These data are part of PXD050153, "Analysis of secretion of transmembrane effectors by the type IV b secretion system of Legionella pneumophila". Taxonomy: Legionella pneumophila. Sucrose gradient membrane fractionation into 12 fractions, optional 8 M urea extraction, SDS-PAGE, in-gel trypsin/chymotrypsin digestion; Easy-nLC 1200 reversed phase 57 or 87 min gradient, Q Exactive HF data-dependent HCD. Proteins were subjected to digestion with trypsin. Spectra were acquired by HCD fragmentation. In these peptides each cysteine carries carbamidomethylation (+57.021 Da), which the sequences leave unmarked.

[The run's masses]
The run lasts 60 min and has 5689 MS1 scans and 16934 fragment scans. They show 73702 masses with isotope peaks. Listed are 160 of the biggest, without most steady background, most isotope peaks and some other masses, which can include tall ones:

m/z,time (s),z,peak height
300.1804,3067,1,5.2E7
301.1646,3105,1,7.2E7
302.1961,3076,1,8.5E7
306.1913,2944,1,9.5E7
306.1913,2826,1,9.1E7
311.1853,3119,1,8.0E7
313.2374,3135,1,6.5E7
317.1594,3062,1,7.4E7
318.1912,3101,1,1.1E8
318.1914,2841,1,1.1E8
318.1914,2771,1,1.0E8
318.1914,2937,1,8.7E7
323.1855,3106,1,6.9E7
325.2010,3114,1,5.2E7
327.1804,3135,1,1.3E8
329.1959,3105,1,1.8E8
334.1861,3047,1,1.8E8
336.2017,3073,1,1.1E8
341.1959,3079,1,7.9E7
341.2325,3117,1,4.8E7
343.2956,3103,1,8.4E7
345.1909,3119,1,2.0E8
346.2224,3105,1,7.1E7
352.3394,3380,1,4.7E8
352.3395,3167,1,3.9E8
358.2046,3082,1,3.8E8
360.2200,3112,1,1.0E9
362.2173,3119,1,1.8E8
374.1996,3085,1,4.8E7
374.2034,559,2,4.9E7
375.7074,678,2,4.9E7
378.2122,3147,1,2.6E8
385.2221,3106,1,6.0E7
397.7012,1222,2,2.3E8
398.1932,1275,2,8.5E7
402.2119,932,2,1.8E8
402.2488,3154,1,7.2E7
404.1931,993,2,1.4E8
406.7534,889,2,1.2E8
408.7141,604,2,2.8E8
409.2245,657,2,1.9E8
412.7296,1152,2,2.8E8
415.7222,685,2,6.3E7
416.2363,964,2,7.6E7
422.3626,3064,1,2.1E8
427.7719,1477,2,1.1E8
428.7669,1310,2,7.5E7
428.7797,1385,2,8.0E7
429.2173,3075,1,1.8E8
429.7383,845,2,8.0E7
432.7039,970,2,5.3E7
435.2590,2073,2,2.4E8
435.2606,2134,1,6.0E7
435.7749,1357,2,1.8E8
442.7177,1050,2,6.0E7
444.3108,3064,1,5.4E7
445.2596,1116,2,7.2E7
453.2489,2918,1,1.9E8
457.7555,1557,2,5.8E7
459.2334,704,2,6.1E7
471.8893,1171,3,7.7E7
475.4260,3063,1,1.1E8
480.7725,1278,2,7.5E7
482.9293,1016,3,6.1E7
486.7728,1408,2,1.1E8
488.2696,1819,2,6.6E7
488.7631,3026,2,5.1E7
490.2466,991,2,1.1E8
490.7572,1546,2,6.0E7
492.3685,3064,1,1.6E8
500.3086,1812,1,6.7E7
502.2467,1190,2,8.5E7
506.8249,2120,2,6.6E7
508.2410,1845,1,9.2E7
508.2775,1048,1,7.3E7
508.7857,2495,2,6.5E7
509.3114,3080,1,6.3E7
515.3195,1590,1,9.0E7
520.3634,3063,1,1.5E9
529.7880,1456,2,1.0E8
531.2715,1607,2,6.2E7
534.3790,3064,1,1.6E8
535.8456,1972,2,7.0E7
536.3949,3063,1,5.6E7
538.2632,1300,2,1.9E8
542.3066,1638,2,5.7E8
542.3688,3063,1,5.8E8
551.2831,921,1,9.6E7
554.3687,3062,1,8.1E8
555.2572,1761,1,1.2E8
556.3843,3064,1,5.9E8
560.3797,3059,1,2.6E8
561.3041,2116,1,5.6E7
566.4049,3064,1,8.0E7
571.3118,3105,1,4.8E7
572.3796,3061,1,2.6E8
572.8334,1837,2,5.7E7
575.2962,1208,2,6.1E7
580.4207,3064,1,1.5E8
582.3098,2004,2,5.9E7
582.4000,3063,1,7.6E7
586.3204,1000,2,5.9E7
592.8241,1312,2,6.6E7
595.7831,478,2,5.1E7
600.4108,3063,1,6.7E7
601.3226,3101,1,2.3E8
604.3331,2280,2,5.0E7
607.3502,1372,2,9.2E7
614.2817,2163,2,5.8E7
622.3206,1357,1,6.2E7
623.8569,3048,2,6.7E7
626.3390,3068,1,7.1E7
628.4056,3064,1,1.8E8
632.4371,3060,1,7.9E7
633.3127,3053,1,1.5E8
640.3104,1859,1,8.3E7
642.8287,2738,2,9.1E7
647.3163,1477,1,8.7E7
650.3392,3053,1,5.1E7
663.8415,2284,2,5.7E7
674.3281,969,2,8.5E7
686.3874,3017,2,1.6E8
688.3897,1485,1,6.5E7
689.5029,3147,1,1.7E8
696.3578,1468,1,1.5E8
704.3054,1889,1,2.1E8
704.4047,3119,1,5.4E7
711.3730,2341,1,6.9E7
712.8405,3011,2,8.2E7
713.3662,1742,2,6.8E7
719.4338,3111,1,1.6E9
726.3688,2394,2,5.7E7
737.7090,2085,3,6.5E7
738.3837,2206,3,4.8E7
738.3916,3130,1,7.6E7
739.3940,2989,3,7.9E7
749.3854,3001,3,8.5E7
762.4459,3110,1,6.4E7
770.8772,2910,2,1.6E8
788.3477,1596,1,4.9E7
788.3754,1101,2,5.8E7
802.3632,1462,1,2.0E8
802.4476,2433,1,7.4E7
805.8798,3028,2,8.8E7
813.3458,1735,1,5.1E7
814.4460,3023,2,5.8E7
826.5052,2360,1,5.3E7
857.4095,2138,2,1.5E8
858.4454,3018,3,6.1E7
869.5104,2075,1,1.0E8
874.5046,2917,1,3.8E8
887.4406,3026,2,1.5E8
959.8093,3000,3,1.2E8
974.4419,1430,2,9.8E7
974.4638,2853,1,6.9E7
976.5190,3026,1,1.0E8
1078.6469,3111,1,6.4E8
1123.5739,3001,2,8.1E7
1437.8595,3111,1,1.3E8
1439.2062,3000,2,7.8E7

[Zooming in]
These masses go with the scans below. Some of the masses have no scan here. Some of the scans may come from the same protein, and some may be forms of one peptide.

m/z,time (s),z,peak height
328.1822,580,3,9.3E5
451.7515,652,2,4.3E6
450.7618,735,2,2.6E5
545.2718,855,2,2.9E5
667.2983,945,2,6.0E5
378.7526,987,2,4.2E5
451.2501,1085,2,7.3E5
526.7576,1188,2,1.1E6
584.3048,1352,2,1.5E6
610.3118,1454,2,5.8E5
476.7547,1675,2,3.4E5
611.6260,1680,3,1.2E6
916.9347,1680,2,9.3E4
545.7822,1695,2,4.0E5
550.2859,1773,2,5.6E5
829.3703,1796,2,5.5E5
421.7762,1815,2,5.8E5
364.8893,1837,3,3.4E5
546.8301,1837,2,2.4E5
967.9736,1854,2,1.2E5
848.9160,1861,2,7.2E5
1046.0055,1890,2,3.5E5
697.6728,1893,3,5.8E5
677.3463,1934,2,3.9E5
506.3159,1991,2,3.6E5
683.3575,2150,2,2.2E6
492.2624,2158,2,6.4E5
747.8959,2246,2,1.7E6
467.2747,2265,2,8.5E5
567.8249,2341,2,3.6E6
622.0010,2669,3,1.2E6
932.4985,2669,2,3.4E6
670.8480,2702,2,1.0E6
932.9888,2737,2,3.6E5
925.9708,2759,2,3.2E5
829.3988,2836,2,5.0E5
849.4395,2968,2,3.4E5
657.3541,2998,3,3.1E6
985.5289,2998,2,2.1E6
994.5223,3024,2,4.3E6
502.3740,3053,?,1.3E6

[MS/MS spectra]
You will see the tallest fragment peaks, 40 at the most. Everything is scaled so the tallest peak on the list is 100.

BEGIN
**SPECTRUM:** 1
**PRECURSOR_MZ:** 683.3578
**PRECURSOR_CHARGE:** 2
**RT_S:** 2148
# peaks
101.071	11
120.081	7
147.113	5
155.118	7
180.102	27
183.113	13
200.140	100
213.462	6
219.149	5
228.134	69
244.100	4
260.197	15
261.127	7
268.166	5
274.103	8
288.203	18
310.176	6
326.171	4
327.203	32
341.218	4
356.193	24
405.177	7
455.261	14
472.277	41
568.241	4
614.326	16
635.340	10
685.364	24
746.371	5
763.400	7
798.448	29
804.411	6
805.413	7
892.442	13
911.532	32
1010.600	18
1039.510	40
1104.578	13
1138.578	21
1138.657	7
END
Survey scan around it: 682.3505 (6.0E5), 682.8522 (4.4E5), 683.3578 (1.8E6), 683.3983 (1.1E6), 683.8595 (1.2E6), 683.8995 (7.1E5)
Call: NLVFEQYPDLK (confident)
Annotation: {"200.140": "a2+", "228.134": "b2+", "472.277": "y4+", "1039.510": "y8+", "327.203": "b3+", "1138.578": "y9+", "260.197": "y2+", "892.442": "y7+", "101.071": "immonium Q", "635.340": "y5+", "120.081": "immonium F", "763.400": "y6+", "405.177": "int. FEQ", "310.176": "b3-NH3+", "147.113": "y1+", "746.371": "y6-NH3+", "326.171": "int. PDL", "568.241": "int. FEQY"}

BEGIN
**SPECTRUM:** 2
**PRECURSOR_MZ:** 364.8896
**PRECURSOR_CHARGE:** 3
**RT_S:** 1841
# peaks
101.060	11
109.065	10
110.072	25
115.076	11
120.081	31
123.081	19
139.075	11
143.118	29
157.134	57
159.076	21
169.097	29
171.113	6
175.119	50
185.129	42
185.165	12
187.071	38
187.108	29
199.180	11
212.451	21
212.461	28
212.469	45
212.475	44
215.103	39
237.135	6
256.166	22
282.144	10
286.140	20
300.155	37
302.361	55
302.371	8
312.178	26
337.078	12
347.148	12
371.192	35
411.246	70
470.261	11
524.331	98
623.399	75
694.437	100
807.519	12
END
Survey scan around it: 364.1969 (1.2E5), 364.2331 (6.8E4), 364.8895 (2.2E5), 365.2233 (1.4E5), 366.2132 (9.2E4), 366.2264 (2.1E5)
Call: VDALAVIVHR (confident)
Annotation: {"694.437": "y6+", "524.331": "y4+", "623.399": "y5+", "411.246": "y3+", "157.134": "int. AL-CO", "175.119": "y1+", "185.129": "int. AL", "215.103": "b2+", "187.071": "int. DA", "300.155": "int. DAL", "371.192": "int. DALA", "143.118": "int. AV-CO", "187.108": "a2+", "312.178": "y2+", "110.072": "immonium H", "256.166": "int. ALA", "159.076": "int. DA-CO", "286.140": "b3+", "807.519": "y7+", "470.261": "b5+", "171.113": "int. AV", "237.135": "int. VH"}

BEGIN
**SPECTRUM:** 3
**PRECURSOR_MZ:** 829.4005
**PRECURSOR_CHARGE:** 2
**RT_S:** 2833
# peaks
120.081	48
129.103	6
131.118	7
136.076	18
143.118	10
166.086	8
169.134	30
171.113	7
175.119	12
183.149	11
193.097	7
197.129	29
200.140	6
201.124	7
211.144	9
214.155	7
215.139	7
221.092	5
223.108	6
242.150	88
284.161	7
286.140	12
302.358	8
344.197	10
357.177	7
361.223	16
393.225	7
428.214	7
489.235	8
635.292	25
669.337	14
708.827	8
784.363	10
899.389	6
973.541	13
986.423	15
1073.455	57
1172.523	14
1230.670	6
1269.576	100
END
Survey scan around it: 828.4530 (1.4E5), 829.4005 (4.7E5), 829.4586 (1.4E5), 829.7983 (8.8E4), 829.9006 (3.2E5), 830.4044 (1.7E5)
Call: AGLFPVSSDDFEAFR (confident)
Annotation: {"1269.576": "y11+", "242.150": "b3+", "1073.455": "y9+", "120.081": "immonium F", "169.134": "int. PV-CO", "197.129": "int. PV", "635.292": "y11++", "986.423": "y8+", "669.337": "y5+", "1172.523": "y10+", "175.119": "y1+", "784.363": "y6+", "143.118": "int. GL-CO", "344.197": "int. FPV", "708.827": "y12++", "171.113": "int. GL", "393.225": "y3+", "284.161": "int. PVS", "214.155": "a3+", "899.389": "y7+"}

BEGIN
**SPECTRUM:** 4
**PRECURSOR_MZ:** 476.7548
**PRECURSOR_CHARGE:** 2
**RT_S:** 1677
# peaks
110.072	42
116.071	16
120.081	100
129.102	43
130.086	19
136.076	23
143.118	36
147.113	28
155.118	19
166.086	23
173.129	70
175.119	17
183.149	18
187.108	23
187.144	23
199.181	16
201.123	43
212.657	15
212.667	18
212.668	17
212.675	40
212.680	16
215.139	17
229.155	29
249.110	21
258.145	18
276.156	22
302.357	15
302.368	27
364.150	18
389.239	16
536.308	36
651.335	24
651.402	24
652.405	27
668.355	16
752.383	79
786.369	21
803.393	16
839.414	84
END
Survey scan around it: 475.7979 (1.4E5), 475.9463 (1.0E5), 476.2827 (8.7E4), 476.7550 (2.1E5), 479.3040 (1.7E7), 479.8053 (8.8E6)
Call: LSTDFLEK (confident)
Annotation: {"120.081": "immonium F", "839.414": "y7+", "752.383": "y6+", "173.129": "a2+", "201.123": "b2+", "129.102": "y1-H2O+", "536.308": "y4+", "147.113": "y1+", "651.335": "y5+", "276.156": "y2+", "130.086": "y1-NH3+", "364.150": "int. TDF", "258.145": "y2-H2O+", "389.239": "y3+"}

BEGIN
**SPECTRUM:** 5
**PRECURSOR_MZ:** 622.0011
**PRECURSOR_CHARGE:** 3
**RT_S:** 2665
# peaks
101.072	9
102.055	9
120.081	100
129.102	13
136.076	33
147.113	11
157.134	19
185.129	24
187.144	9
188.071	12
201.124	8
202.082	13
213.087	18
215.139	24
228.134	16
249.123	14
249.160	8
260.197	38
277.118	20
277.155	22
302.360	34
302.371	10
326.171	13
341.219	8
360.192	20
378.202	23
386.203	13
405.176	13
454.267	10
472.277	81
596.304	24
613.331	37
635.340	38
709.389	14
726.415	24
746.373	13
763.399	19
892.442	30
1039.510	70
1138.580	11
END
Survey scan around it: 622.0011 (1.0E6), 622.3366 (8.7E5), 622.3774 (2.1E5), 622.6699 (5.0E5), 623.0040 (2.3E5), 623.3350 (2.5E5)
Compared with scan 1, the neutral mass is about 498.28 Da heavier. The peaks in common include scan 1's y1+, y2+, y4+, y5+, y6+, y7+, y8+ and y9+. Moved by the same mass: that scan's b2+ to 726.415 (b7+ here).
Call: IASNLNLVFEQYPDLK (confident)
Annotation: {"120.081": "immonium F", "472.277": "y4+", "1039.510": "y8+", "260.197": "y2+", "635.340": "y5+", "613.331": "b6+", "136.076": "immonium Y", "892.442": "y7+", "726.415": "b7+", "596.304": "b6-NH3+", "185.129": "b2+", "277.118": "int. FE", "763.399": "y6+", "157.134": "a2+", "213.087": "int. PD", "228.134": "int. NL", "249.123": "int. FE-CO", "709.389": "b7-NH3+", "129.102": "y1-H2O+", "326.171": "int. PDL", "202.082": "int. SN", "405.176": "int. FEQ", "386.203": "b4+", "746.373": "y6-NH3+", "1138.580": "y9+", "147.113": "y1+", "454.267": "y4-H2O+", "101.072": "immonium Q", "102.055": "immonium E", "341.219": "int. LNL"}

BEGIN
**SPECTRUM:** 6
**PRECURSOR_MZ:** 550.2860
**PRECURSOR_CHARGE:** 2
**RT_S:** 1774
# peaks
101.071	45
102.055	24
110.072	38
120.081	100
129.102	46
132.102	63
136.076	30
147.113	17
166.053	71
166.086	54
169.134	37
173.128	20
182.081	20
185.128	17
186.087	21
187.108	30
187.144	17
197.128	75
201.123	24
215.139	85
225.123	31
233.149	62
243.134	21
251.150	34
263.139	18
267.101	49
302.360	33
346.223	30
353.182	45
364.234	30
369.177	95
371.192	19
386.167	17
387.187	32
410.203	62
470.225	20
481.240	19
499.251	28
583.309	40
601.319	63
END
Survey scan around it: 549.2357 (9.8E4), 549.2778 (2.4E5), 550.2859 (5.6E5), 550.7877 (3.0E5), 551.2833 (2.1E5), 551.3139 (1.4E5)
Call: EIQGAPVGDTL (confident)
Annotation: {"369.177": "int. PVGD", "215.139": "a2+", "132.102": "y1+", "601.319": "y6+", "233.149": "y2+", "410.203": "b4-H2O+", "353.182": "b3-H2O+", "101.071": "immonium Q", "583.309": "y6-H2O+", "387.187": "y4-H2O+", "225.123": "b2-H2O+", "499.251": "b5+", "102.055": "a1+", "243.134": "b2+", "470.225": "int. PVGDT", "371.192": "b3+", "481.240": "b5-H2O+"}

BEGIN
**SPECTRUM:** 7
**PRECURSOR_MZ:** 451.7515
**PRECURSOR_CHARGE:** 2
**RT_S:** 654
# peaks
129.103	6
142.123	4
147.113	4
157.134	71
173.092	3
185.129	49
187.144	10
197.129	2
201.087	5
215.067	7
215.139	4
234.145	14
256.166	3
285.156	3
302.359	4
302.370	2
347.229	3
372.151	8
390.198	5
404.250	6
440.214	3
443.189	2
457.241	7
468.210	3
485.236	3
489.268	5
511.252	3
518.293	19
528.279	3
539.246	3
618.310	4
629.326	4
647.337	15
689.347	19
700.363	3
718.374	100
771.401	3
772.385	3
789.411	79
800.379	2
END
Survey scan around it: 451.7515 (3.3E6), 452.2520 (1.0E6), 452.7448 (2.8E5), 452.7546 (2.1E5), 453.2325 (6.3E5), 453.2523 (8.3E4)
Call: IAAENGISK (confident)
Annotation: {"718.374": "y7+", "789.411": "y8+", "157.134": "a2+", "185.129": "b2+", "518.293": "y5+", "647.337": "y6+", "234.145": "y2+", "372.151": "int. AENG", "404.250": "y4+", "129.103": "y1-H2O+", "201.087": "int. AE", "147.113": "y1+", "629.326": "y6-H2O+", "256.166": "b3+", "173.092": "int. AE-CO", "772.385": "y8-NH3+", "539.246": "b6-NH3+", "347.229": "y3+", "700.363": "y7-H2O+", "771.401": "y8-H2O+", "285.156": "int. NGI"}

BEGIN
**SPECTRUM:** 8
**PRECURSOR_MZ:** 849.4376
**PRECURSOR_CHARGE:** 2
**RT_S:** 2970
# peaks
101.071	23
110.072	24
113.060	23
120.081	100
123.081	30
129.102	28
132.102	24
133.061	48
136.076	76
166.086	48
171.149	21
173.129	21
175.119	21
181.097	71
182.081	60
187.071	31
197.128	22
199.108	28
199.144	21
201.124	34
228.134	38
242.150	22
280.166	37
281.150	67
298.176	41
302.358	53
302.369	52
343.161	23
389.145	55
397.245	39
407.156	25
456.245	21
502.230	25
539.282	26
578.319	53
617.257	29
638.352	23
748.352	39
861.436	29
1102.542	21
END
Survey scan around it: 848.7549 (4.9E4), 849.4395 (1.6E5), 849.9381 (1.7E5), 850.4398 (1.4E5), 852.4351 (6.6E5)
Call: EYNLDLISTAPTVVY (probable)
Annotation: {"136.076": "immonium Y", "281.150": "y2+", "182.081": "y1+", "389.145": "b3-H2O+", "578.319": "y5+", "298.176": "int. PTV", "397.245": "int. PTVV", "748.352": "b6+", "280.166": "int. PTV-H2O", "861.436": "b7+", "617.257": "b5-H2O+", "407.156": "b3+", "502.230": "b4-H2O+", "343.161": "int. NLD", "456.245": "int. NLDL", "1102.542": "b10-H2O+"}

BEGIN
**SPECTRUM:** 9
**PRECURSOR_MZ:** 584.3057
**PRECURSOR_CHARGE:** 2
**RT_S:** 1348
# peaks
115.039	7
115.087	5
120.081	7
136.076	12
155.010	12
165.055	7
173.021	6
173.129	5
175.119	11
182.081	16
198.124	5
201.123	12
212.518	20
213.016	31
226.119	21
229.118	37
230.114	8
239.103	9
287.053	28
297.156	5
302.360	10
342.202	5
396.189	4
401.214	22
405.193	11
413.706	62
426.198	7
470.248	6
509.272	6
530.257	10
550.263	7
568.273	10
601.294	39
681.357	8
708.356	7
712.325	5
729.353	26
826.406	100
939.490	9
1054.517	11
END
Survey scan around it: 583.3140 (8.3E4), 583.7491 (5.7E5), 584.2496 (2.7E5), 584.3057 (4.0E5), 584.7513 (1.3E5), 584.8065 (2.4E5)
Call: IDLPQAEPER (confident)
Annotation: {"826.406": "y7+", "413.706": "y7++", "601.294": "y5+", "229.118": "b2+", "729.353": "y6+", "401.214": "y3+", "226.119": "int. PQ", "201.123": "a2+", "1054.517": "y9+", "405.193": "y7-NH3++", "175.119": "y1+", "530.257": "y4+", "939.490": "y8+", "426.198": "int. PQAE", "470.248": "y8++", "297.156": "int. PQA", "198.124": "int. PQ-CO", "342.202": "b3+", "712.325": "y6-NH3+"}

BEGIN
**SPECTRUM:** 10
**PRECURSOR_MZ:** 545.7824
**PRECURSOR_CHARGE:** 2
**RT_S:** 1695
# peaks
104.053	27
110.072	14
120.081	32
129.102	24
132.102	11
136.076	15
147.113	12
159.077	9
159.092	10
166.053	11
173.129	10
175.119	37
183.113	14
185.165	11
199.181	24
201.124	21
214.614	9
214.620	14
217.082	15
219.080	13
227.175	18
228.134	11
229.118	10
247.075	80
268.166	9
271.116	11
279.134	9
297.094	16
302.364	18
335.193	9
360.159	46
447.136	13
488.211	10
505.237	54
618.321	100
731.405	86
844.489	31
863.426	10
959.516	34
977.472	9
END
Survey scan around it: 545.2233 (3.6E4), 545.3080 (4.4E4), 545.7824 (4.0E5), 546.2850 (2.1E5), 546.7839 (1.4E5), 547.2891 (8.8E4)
Call: MDILINSER (confident)
Annotation: {"618.321": "y5+", "731.405": "y6+", "247.075": "b2+", "505.237": "y4+", "360.159": "b3+", "175.119": "y1+", "959.516": "y8+", "844.489": "y7+", "104.053": "immonium M", "199.181": "int. IL-CO", "201.124": "int. DI-CO", "227.175": "int. IL", "217.082": "int. SE", "219.080": "a2+", "228.134": "int. IN", "229.118": "int. DI", "488.211": "y4-NH3+"}

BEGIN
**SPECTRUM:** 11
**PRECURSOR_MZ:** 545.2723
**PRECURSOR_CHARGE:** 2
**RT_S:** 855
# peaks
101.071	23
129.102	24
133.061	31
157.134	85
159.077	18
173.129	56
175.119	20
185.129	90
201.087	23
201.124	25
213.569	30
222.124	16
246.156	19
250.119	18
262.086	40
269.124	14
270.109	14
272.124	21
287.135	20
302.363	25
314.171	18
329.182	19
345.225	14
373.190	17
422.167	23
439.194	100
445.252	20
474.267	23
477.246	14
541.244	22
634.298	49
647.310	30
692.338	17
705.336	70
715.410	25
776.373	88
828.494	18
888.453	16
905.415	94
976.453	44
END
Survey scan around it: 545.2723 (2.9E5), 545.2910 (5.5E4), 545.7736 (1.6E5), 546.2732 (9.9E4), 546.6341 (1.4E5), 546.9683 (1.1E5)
Call: LAEAACEVAR (confident)
Annotation: {"905.415": "y8+", "185.129": "b2+", "776.373": "y7+", "157.134": "a2+", "705.336": "y6+", "634.298": "y5+", "976.453": "y9+", "201.087": "int. AE", "474.267": "y4+", "272.124": "int. AEA", "175.119": "y1+", "246.156": "y2+", "314.171": "b3+", "345.225": "y3+"}

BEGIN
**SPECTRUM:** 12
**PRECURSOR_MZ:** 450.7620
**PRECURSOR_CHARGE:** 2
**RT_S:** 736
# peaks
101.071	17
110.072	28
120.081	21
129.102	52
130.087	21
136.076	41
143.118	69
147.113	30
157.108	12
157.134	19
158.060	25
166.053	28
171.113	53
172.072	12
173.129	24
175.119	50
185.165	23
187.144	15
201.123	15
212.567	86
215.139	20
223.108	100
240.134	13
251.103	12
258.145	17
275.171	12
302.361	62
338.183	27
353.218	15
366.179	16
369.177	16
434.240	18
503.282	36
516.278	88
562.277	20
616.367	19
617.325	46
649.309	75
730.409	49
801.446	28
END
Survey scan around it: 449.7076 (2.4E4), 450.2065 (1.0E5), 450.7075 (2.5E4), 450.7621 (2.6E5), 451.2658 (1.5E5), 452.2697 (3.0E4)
Call: VAITPNSAK (probable)
Annotation: {"516.278": "y5+", "143.118": "a2+", "171.113": "b2+", "129.102": "y1-H2O+", "730.409": "y7+", "617.325": "y6+", "147.113": "y1+", "801.446": "y8+", "130.087": "y1-NH3+", "201.123": "y2-NH3+"}

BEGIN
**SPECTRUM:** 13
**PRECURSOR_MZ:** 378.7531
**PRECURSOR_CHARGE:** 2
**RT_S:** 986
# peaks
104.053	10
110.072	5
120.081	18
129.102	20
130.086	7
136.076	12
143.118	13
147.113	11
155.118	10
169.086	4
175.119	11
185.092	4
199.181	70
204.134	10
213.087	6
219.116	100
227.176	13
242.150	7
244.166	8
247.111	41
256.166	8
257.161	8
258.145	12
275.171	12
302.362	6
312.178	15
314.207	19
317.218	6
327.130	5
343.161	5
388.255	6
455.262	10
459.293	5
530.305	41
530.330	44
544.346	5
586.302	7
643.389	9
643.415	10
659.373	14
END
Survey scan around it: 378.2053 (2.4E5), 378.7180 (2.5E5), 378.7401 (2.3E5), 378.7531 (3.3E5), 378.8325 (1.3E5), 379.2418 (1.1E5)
Call: IIAAIQK (confident)
Annotation: {"199.181": "a2+", "530.330": "y5+", "129.102": "y1-H2O+", "227.176": "b2+", "275.171": "y2+", "258.145": "y2-NH3+", "147.113": "y1+", "643.415": "y6+", "256.166": "int. IAA", "257.161": "y2-H2O+", "130.086": "y1-NH3+", "388.255": "y3+", "459.293": "y4+"}

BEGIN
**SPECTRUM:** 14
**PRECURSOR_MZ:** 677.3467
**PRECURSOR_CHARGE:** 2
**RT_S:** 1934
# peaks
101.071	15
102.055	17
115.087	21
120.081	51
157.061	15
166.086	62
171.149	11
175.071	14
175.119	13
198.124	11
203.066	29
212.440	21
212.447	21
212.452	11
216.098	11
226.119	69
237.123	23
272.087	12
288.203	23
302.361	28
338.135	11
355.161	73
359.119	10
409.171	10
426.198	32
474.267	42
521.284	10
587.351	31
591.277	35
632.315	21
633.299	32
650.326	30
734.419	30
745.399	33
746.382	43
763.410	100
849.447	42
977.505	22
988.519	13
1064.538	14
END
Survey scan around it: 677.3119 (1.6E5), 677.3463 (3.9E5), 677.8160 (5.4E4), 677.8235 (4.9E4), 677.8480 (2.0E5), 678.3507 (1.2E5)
Call: QVGHVEIPQEAF (confident)
Annotation: {"763.410": "b7+", "355.161": "int. PQE", "226.119": "int. PQ", "166.086": "y1+", "120.081": "immonium F", "746.382": "b7-NH3+", "591.277": "y5+", "745.399": "b7-H2O+", "426.198": "int. PQEA", "633.299": "b6-NH3+", "650.326": "b6+", "237.123": "y2+", "632.315": "b6-H2O+", "102.055": "immonium E", "101.071": "a1+", "988.519": "b9+", "198.124": "int. PQ-CO", "521.284": "b5+"}

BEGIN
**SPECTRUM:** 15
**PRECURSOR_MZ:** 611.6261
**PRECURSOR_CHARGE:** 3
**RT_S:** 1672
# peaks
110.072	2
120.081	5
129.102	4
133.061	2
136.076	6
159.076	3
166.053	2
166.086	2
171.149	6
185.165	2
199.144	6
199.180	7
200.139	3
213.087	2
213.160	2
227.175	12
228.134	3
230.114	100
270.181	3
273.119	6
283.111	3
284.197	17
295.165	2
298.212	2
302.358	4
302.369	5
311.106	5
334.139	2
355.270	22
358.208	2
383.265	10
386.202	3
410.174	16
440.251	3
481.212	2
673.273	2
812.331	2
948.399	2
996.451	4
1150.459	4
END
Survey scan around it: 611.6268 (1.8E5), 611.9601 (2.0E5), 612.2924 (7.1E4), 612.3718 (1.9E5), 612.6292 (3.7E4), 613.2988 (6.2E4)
Call: TGNLVVVSDFQCDNHK (probable)
Annotation: {"273.119": "b3+", "120.081": "immonium F", "1150.459": "y9+", "129.102": "y1-H2O+", "159.076": "b2+", "386.202": "b4+", "673.273": "y5+", "948.399": "y7+", "110.072": "immonium H", "358.208": "a4+"}

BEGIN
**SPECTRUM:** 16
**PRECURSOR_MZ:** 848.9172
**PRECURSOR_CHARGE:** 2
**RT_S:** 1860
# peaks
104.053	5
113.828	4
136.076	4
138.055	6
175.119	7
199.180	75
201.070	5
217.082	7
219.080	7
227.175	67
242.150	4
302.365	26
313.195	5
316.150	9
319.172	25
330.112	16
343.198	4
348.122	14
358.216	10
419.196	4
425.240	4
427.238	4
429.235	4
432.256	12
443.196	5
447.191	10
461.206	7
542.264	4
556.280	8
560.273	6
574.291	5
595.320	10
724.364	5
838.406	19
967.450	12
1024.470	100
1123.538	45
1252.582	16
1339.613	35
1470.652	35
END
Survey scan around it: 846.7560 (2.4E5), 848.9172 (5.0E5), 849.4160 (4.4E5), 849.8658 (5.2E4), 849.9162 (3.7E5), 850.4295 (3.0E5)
Call: IIMSEVGENEYLGSR (confident)
Annotation: {"1024.470": "y9+", "199.180": "a2+", "227.175": "b2+", "1123.538": "y10+", "1470.652": "y13+", "1339.613": "y12+", "319.172": "y3+", "838.406": "y7+", "1252.582": "y11+", "330.112": "int. MSE-H2O", "348.122": "int. MSE", "432.256": "y4+", "967.450": "y8+", "595.320": "y5+", "358.216": "b3+", "447.191": "int. MSEV", "316.150": "int. SEV", "556.280": "b5-H2O+", "219.080": "int. MS", "217.082": "int. SE", "461.206": "int. IMSE", "175.119": "y1+", "574.291": "b5+", "104.053": "immonium M", "724.364": "y6+", "201.070": "int. MS-H2O", "427.238": "b4-H2O+", "136.076": "immonium Y"}

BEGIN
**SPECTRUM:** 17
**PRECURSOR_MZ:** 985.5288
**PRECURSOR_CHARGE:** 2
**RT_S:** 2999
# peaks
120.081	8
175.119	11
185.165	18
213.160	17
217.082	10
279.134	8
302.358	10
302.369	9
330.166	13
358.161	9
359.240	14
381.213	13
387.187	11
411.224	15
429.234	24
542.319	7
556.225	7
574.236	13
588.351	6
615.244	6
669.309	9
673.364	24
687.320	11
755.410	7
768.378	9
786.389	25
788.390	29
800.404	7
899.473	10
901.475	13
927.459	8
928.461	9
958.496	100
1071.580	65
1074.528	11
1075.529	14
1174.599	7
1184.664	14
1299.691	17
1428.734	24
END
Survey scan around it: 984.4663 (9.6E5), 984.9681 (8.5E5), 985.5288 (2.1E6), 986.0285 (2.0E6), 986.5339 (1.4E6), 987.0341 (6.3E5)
Call: VISEIEDIIGLDAQDAIR (confident)
Annotation: {"958.496": "y9+", "1071.580": "y10+", "788.390": "y7+", "786.389": "b7+", "429.234": "b4+", "673.364": "y6+", "1428.734": "y13+", "185.165": "a2+", "1299.691": "y12+", "213.160": "b2+", "411.224": "b4-H2O+", "1184.664": "y11+", "359.240": "y3+", "901.475": "y8+", "330.166": "int. ISE", "175.119": "y1+", "899.473": "b8+", "217.082": "int. SE", "768.378": "b7-H2O+", "358.161": "int. IED", "542.319": "b5+"}

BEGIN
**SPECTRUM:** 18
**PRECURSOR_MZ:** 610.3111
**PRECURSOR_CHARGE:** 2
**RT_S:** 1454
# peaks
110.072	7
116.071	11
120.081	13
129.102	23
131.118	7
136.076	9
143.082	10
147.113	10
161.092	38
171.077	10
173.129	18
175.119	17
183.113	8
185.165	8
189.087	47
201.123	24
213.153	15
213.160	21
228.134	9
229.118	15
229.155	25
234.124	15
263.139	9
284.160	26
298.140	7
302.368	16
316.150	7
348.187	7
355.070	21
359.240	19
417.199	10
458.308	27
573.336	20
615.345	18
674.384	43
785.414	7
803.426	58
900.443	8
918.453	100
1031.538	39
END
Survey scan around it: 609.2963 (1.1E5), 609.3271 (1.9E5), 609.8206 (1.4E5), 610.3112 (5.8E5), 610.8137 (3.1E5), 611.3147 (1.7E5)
Call: TSLDETDVALR (confident)
Annotation: {"918.453": "y8+", "803.426": "y7+", "189.087": "b2+", "674.384": "y6+", "1031.538": "y9+", "161.092": "a2+", "458.308": "y4+", "284.160": "b3-H2O+", "201.123": "int. SL", "573.336": "y5+", "359.240": "y3+", "173.129": "int. SL-CO", "175.119": "y1+", "229.118": "int. LD", "171.077": "b2-H2O+", "417.199": "b4+", "900.443": "y8-H2O+", "183.113": "int. SL-H2O", "316.150": "int. SLD", "298.140": "int. SLD-H2O", "785.414": "y7-H2O+"}

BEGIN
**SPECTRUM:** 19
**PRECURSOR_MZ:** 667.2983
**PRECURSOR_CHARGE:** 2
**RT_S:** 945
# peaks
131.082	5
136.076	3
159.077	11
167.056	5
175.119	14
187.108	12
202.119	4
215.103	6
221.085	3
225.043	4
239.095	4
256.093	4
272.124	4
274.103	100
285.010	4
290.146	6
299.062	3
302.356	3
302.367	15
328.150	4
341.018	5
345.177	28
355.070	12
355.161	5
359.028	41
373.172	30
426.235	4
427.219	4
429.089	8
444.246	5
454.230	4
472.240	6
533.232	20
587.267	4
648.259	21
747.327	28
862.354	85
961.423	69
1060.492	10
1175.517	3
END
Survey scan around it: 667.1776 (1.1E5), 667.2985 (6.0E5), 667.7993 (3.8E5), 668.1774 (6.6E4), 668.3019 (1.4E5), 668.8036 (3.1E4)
Call: TGDVVDVDNEDR (confident)
Annotation: {"274.103": "b3+", "862.354": "y7+", "961.423": "y8+", "373.172": "b4+", "345.177": "a4+", "747.327": "y6+", "648.259": "y5+", "533.232": "y4+", "175.119": "y1+", "187.108": "int. DV-CO", "159.077": "b2+", "1060.492": "y9+", "290.146": "y2+", "215.103": "int. DV", "472.240": "b5+", "444.246": "a5+", "355.161": "b4-H2O+", "131.082": "a2+", "272.124": "int. GDV", "587.267": "b6+", "454.230": "b5-H2O+", "256.093": "b3-H2O+", "1175.517": "y10+"}

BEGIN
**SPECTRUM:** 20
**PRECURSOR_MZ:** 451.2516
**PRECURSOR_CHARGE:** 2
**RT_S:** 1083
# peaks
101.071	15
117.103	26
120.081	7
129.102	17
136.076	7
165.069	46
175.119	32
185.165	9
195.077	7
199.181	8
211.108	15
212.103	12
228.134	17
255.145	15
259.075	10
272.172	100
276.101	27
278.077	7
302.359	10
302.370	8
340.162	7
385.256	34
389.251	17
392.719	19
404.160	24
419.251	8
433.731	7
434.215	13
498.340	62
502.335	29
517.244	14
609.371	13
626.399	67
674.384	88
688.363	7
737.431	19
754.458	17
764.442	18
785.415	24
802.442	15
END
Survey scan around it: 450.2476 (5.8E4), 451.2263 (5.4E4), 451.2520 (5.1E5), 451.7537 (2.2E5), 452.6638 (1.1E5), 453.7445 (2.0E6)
Call: M(+15.99)QQLIPR (confident)
Annotation: {"272.172": "y2+", "626.399": "y5+", "498.340": "y4+", "385.256": "y3+", "175.119": "y1+", "276.101": "b2+", "404.160": "b3+", "737.431": "y6-NH3+", "754.458": "y6+", "101.071": "immonium Q", "255.145": "y2-NH3+", "517.244": "b4+", "609.371": "y5-NH3+", "212.103": "b2-CH4SO+", "259.075": "b2-NH3+", "419.251": "p-CH4SO++", "340.162": "b3-CH4SO+"}

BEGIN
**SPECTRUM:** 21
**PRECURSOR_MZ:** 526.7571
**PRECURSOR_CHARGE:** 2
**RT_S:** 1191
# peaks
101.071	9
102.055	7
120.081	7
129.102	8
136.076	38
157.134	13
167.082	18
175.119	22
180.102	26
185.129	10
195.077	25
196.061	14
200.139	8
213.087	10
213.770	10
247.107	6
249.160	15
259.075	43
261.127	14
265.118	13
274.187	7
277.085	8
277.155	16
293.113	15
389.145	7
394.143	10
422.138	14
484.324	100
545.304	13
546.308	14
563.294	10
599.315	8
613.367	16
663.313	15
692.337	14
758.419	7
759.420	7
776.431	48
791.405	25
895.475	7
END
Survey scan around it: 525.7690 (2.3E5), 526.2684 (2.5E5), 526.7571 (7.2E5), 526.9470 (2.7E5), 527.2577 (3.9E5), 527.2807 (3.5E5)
Call: EM(+15.99)YEPIVR (confident)
Annotation: {"484.324": "y4+", "776.431": "y6+", "259.075": "b2-H2O+", "136.076": "immonium Y", "175.119": "y1+", "613.367": "y5+", "293.113": "int. YE", "422.138": "b3-H2O+", "265.118": "int. YE-CO", "213.087": "b2-CH4SO+", "277.085": "b2+", "274.187": "y2+", "758.419": "y6-H2O+", "102.055": "a1+"}

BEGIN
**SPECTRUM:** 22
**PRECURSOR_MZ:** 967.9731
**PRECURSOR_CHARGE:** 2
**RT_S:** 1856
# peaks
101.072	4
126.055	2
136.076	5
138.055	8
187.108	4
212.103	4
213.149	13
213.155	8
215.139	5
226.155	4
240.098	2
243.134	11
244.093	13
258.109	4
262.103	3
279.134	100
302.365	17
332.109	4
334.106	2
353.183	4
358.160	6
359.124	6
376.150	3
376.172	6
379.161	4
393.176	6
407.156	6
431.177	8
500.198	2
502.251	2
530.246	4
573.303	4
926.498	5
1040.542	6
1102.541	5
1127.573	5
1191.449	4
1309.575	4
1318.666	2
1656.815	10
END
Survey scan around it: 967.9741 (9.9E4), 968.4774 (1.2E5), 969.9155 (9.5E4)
Call: VSEDVSPKPYPTELNPY (probable)
Annotation: {"279.134": "y2+", "243.134": "int. EL", "1656.815": "b15+", "431.177": "b4+", "393.176": "y3+", "215.139": "int. EL-CO", "136.076": "immonium Y", "1102.541": "b10+", "187.108": "b2+", "226.155": "int. PK", "332.109": "int. SED", "530.246": "b5+", "212.103": "int. NP", "376.150": "y3-NH3+", "502.251": "a5+", "1318.666": "y11+"}

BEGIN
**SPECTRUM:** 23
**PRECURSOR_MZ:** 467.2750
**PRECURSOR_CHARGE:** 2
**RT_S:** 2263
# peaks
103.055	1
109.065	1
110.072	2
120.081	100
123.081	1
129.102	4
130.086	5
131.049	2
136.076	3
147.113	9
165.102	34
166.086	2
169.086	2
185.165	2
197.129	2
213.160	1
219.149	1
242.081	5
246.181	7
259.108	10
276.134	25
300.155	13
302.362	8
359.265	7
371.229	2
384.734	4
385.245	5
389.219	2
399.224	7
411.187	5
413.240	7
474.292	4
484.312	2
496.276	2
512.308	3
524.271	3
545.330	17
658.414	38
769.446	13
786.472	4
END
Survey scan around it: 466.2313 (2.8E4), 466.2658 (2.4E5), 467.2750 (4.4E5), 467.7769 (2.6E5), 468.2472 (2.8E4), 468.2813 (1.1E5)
Call: FQIADLVK (confident)
Annotation: {"120.081": "immonium F", "658.414": "y6+", "276.134": "b2+", "545.330": "y5+", "769.446": "y7-NH3+", "300.155": "int. IAD", "259.108": "b2-NH3+", "147.113": "y1+", "413.240": "int. IADL", "246.181": "y2+", "399.224": "int. ADLV", "359.265": "y3+", "130.086": "y1-NH3+", "129.102": "y1-H2O+", "384.734": "y7-H2O++", "474.292": "y4+", "786.472": "y7+", "185.165": "int. LV-CO", "389.219": "b3+", "213.160": "int. LV"}

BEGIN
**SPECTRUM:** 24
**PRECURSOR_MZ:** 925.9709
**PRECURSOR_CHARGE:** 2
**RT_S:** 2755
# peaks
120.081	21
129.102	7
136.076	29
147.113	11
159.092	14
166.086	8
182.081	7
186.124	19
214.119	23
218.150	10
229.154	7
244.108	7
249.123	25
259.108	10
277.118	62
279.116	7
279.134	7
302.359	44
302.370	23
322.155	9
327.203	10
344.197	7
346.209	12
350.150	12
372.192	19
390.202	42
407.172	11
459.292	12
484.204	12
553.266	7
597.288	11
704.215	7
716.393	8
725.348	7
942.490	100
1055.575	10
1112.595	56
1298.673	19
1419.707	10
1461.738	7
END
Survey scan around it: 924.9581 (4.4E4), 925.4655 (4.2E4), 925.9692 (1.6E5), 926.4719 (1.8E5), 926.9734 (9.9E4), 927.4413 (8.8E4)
Call: EFIYWGLPEEQIQAK (confident)
Annotation: {"942.490": "y8+", "277.118": "b2+", "1112.595": "y10+", "390.202": "b3+", "136.076": "immonium Y", "249.123": "a2+", "120.081": "immonium F", "1298.673": "y11+", "372.192": "b3-H2O+", "159.092": "immonium W", "346.209": "y3+", "459.292": "y4+", "484.204": "int. PEEQ", "350.150": "int. YW", "147.113": "y1+", "597.288": "int. PEEQI", "407.172": "int. YWG", "259.108": "b2-H2O+", "1055.575": "y9+", "218.150": "y2+", "322.155": "int. YW-CO", "716.393": "y6+", "129.102": "y1-H2O+", "553.266": "b4+", "725.348": "int. PEEQIQ", "244.108": "int. WG", "1461.738": "y12+"}

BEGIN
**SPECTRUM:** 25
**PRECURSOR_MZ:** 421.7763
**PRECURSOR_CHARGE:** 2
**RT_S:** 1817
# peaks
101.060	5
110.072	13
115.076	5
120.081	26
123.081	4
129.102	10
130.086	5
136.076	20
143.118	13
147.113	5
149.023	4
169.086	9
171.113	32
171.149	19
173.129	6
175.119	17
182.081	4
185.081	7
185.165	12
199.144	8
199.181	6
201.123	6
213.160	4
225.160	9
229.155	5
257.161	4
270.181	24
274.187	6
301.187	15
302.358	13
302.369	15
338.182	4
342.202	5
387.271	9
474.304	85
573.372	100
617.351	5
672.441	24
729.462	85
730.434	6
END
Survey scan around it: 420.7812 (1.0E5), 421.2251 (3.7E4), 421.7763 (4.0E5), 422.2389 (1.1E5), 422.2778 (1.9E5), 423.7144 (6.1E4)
Call: LGVVSLVR (confident)
Annotation: {"573.372": "y5+", "729.462": "y7+", "474.304": "y4+", "171.113": "b2+", "672.441": "y6+", "270.181": "b3+", "171.149": "int. VV-CO", "175.119": "y1+", "143.118": "a2+", "185.165": "int. LV-CO", "387.271": "y3+", "199.144": "int. VV", "274.187": "y2+", "201.123": "int. SL", "173.129": "int. SL-CO", "257.161": "y2-NH3+", "213.160": "int. LV"}

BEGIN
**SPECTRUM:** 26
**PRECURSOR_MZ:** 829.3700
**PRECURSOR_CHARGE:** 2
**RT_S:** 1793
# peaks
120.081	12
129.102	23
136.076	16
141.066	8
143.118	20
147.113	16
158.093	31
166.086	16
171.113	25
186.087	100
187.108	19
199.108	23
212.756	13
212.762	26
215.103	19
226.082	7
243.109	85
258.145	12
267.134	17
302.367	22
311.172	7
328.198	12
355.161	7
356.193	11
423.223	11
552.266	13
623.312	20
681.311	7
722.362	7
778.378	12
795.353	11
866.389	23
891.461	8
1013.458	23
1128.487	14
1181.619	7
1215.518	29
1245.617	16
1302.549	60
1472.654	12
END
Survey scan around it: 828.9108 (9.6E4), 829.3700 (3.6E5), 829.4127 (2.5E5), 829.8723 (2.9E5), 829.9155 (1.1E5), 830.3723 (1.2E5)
Call: NAGLSSDFANEEFEK (confident)
Annotation: {"186.087": "b2+", "243.109": "b3+", "1302.549": "y11+", "158.093": "a2+", "1215.518": "y10+", "171.113": "int. GL", "866.389": "y7+", "1013.458": "y8+", "129.102": "y1-H2O+", "143.118": "int. GL-CO", "147.113": "y1+", "1128.487": "y9+", "552.266": "y4+", "120.081": "immonium F", "1472.654": "y13+", "328.198": "a4+", "258.145": "y2-H2O+", "356.193": "b4+", "795.353": "y6+", "423.223": "y3+", "681.311": "y5+", "226.082": "b3-NH3+"}

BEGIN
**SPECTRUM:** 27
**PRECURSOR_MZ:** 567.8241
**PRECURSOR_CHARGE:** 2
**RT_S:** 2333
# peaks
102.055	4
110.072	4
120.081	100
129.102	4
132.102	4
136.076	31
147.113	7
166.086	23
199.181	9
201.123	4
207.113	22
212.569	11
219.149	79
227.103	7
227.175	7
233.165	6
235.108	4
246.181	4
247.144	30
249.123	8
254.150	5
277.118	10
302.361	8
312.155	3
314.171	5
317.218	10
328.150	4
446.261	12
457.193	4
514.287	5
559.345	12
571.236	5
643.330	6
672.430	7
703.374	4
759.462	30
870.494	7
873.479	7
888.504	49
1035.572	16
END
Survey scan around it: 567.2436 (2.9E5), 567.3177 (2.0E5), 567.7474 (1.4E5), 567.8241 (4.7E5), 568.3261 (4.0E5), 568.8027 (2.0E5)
Call: VFESLIEAVK (confident)
Annotation: {"120.081": "immonium F", "219.149": "a2+", "888.504": "y8+", "759.462": "y7+", "247.144": "b2+", "1035.572": "y9+", "559.345": "y5+", "446.261": "y4+", "277.118": "int. FE", "317.218": "y3+", "199.181": "int. LI-CO", "249.123": "int. FE-CO", "672.430": "y6+", "870.494": "y8-H2O+", "227.175": "int. LI", "147.113": "y1+", "314.171": "int. IEA", "129.102": "y1-H2O+", "246.181": "y2+", "102.055": "immonium E", "201.123": "int. SL"}

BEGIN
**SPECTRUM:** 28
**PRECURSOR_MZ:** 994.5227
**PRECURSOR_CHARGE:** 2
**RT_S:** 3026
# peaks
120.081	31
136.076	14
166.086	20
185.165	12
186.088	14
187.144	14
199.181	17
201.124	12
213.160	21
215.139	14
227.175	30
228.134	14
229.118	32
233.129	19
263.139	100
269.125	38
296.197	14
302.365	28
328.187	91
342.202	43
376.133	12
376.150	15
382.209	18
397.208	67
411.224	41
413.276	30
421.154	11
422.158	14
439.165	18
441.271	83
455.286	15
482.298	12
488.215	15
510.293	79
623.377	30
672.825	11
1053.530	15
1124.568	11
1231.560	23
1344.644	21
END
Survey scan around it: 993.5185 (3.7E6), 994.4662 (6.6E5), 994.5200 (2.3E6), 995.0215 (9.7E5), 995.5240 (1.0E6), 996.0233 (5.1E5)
Call: not identified

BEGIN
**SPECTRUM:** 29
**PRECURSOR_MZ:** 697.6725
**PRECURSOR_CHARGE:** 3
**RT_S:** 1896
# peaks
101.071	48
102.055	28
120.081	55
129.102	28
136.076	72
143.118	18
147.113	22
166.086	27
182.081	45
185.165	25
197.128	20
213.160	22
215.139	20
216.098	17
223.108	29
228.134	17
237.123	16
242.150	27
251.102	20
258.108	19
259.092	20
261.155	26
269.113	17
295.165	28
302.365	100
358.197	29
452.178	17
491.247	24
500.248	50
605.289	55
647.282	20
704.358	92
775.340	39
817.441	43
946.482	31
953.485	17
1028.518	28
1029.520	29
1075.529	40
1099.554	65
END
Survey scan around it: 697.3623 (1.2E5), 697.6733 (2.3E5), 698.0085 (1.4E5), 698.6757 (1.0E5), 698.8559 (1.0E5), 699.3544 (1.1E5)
Call: ASQNVM(+15.99)QLQEEIVNTENK (confident)
Annotation: {"704.358": "y6+", "605.289": "y5+", "500.248": "b5+", "101.071": "immonium Q", "817.441": "y7+", "1075.529": "y9+", "775.340": "b7+", "946.482": "y8+", "129.102": "y1-H2O+", "102.055": "immonium E", "261.155": "y2+", "491.247": "y4+", "147.113": "y1+", "647.282": "b6+", "237.123": "y4-H2O++"}

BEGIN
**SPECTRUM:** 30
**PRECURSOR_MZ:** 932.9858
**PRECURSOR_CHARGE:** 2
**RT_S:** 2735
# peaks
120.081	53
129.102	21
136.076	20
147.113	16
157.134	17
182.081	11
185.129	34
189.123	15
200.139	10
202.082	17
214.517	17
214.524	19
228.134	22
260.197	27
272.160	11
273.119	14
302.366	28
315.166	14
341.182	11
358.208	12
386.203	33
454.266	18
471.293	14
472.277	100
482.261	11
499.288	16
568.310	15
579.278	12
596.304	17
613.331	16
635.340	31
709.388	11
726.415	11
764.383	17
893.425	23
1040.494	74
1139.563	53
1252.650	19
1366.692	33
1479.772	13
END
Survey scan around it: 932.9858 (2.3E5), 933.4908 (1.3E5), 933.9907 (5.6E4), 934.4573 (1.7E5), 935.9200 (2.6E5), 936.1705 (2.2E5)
Compared with scan 5, the neutral mass is about 0.98 Da heavier. Recurring here: scan 5's b2+, b4+, b6+, b7+, y1+, y2+, y4+ and y5+. Moved by the same mass: scan 5's y6+ to 764.383, y7+ to 893.425, y8+ to 1040.494, y9+ to 1139.563.
Call: IASNLNLVFEQ(+0.98)YPDLK (confident)
Annotation: {"472.277": "y4+", "1040.494": "y8+", "120.081": "immonium F", "1139.563": "y9+", "185.129": "b2+", "386.203": "b4+", "1366.692": "y11+", "635.340": "y5+", "260.197": "y2+", "893.425": "y7+", "228.134": "int. NL", "129.102": "y1-H2O+", "136.076": "immonium Y", "1252.650": "y10+", "454.266": "y4-H2O+", "157.134": "a2+", "764.383": "y6+", "596.304": "b6-NH3+", "202.082": "int. SN", "613.331": "b6+", "147.113": "y1+", "499.288": "b5+", "471.293": "a5+", "273.119": "int. ASN", "315.166": "int. SNL", "1479.772": "y12+", "358.208": "a4+", "726.415": "b7+", "709.388": "b7-NH3+", "272.160": "b3+", "482.261": "b5-NH3+", "200.139": "int. NL-CO"}

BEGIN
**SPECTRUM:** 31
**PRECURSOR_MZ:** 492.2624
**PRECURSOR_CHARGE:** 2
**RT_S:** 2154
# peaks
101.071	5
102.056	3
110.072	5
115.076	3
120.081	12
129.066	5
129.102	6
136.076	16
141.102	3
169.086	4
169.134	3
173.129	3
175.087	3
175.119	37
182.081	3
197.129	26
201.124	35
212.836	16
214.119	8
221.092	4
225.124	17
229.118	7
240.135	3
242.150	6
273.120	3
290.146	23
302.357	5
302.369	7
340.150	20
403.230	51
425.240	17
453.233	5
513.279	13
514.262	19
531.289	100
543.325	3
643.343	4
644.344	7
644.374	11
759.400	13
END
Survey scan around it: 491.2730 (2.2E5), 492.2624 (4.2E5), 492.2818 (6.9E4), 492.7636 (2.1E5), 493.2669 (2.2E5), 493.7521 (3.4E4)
Call: (-17.03)-QIDIQLDR (confident)
Annotation: {"531.289": "y4+", "403.230": "y3+", "175.119": "y1+", "201.124": "int. ID-CO", "197.129": "a2+", "290.146": "y2+", "340.150": "b3+", "514.262": "y4-NH3+", "225.124": "b2+", "425.240": "a4+", "513.279": "y4-H2O+", "759.400": "y6+", "644.374": "y5+", "229.118": "int. ID", "242.150": "int. IQ", "101.071": "immonium Q", "453.233": "b4+", "273.120": "y2-NH3+"}

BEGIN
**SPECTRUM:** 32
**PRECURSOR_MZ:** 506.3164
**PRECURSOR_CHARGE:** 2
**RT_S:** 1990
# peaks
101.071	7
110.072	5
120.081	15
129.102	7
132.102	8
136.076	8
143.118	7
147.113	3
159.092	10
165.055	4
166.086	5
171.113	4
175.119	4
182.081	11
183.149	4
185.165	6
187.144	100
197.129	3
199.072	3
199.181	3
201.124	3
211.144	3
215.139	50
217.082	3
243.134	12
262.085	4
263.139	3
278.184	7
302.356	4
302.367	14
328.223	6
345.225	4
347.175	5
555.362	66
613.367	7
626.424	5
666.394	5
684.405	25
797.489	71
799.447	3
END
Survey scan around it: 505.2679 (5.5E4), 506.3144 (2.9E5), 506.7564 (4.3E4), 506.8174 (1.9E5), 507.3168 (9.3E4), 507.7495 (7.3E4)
Call: TIIEPILGR (confident)
Annotation: {"187.144": "a2+", "797.489": "y7+", "555.362": "y5+", "215.139": "b2+", "684.405": "y6+", "243.134": "int. IE", "278.184": "y5++", "143.118": "int. LG-CO", "328.223": "b3+", "666.394": "y6-H2O+", "175.119": "y1+", "345.225": "y3+", "183.149": "int. PI-CO", "171.113": "int. LG", "197.129": "b2-H2O+", "211.144": "int. PI"}

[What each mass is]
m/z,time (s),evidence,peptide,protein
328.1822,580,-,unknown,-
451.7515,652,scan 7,IAAENGISK,LemA family protein (A0A128R0K6)
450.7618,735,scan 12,VAITPNSAK,NAD(P) transhydrogenase subunit alpha part 1 (A0AAN5PKG1)
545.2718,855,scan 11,LAEAACEVAR,Biotin carboxylase (A0AAN5PZ98)
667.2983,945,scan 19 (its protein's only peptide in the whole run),TGDVVDVDNEDR,AMP-binding protein (A0AAN5T098) (rests on one peptide)
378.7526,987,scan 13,IIAAIQK,Uncharacterized protein (A0A2S6F949)
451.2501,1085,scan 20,M(+15.99)QQLIPR,lepA
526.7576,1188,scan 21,EM(+15.99)YEPIVR,lepA
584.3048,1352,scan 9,IDLPQAEPER,lepA
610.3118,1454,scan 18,TSLDETDVALR,Uncharacterized protein (A0A2S6F949)
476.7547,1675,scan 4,LSTDFLEK,Biotin carboxylase (A0AAN5PZ98)
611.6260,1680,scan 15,TGNLVVVSDFQCDNHK,rplD
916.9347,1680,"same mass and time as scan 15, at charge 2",TGNLVVVSDFQCDNHK,rplD
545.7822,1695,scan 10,MDILINSER,lepA
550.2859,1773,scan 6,EIQGAPVGDTL,lepA
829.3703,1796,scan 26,NAGLSSDFANEEFEK,NAD(P) transhydrogenase subunit alpha part 1 (A0AAN5PKG1)
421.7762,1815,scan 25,LGVVSLVR,lepA
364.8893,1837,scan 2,VDALAVIVHR,lepA
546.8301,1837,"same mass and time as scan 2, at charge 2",VDALAVIVHR,lepA
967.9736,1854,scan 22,VSEDVSPKPYPTELNPY,lem27
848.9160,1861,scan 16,IIMSEVGENEYLGSR,rplD
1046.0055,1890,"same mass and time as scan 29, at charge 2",ASQNVM(+15.99)QLQEEIVNTENK,LemA family protein (A0A128R0K6)
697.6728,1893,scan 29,ASQNVM(+15.99)QLQEEIVNTENK,LemA family protein (A0A128R0K6)
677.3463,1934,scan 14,QVGHVEIPQEAF,lepA
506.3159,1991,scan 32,TIIEPILGR,lem27
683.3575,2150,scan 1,NLVFEQYPDLK,LemA family protein (A0A128R0K6)
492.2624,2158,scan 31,(-17.03)-QIDIQLDR,LemA family protein (A0A128R0K6)
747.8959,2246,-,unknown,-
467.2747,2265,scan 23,FQIADLVK,lepA
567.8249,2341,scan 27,VFESLIEAVK,LemA family protein (A0A128R0K6)
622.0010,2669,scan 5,IASNLNLVFEQYPDLK,LemA family protein (A0A128R0K6)
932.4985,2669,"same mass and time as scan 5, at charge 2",IASNLNLVFEQYPDLK,LemA family protein (A0A128R0K6)
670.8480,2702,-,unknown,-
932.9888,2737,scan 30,IASNLNLVFEQ(+0.98)YPDLK,LemA family protein (A0A128R0K6)
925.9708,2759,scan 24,EFIYWGLPEEQIQAK,LemA family protein (A0A128R0K6)
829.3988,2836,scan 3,AGLFPVSSDDFEAFR,lepA
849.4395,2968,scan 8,EYNLDLISTAPTVVY,lepA
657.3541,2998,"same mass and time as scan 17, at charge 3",VISEIEDIIGLDAQDAIR,lepA
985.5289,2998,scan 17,VISEIEDIIGLDAQDAIR,lepA
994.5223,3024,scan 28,unknown,-
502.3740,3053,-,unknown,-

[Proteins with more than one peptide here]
- Scans 1, 5, 7, 24, 27, 29, 30 and 31: 7 peptides of LemA family protein (JBJ86_13905, A0A128R0K6). These scans cover residues 39-46, 50-59, 92-134 and 172-186 of its 193 residues.
- Scans 2, 3, 6, 8, 9, 10, 14, 17, 20, 21, 23 and 25: 12 peptides of Elongation factor 4 (lepA, Q5ZUD2). These scans cover residues 145-172, 216-223, 276-286, 309-323, 370-384, 410-417, 487-513, 527-533 and 589-600 of its 610 residues.
- Scans 4 and 11: 2 peptides of Biotin carboxylase (JBK99_00525, A0AAN5PZ98). These scans cover residues 278-287 and 459-466 of its 677 residues.
- Scans 12 and 26: 2 peptides of NAD(P) transhydrogenase subunit alpha part 1 (JBJ86_10965, A0AAN5PKG1). These scans cover residues 15-23 and 37-51 of its 377 residues.
- Scans 13 and 18: 2 peptides of Uncharacterized protein (C3928_00215, A0A2S6F949). These scans cover residues 288-298 and 808-814 of its 871 residues.
- Scans 15 and 16: 2 peptides of Large ribosomal subunit protein uL4 (rplD, Q5ZYP2). These scans cover residues 116-131 and 149-163 of its 202 residues.
- Scans 22 and 32: 2 peptides of Dot/Icm T4SS effector Lem27 (lem27, A0AAP3HEG6). These scans cover residues 82-90 and 476-492 of its 576 residues.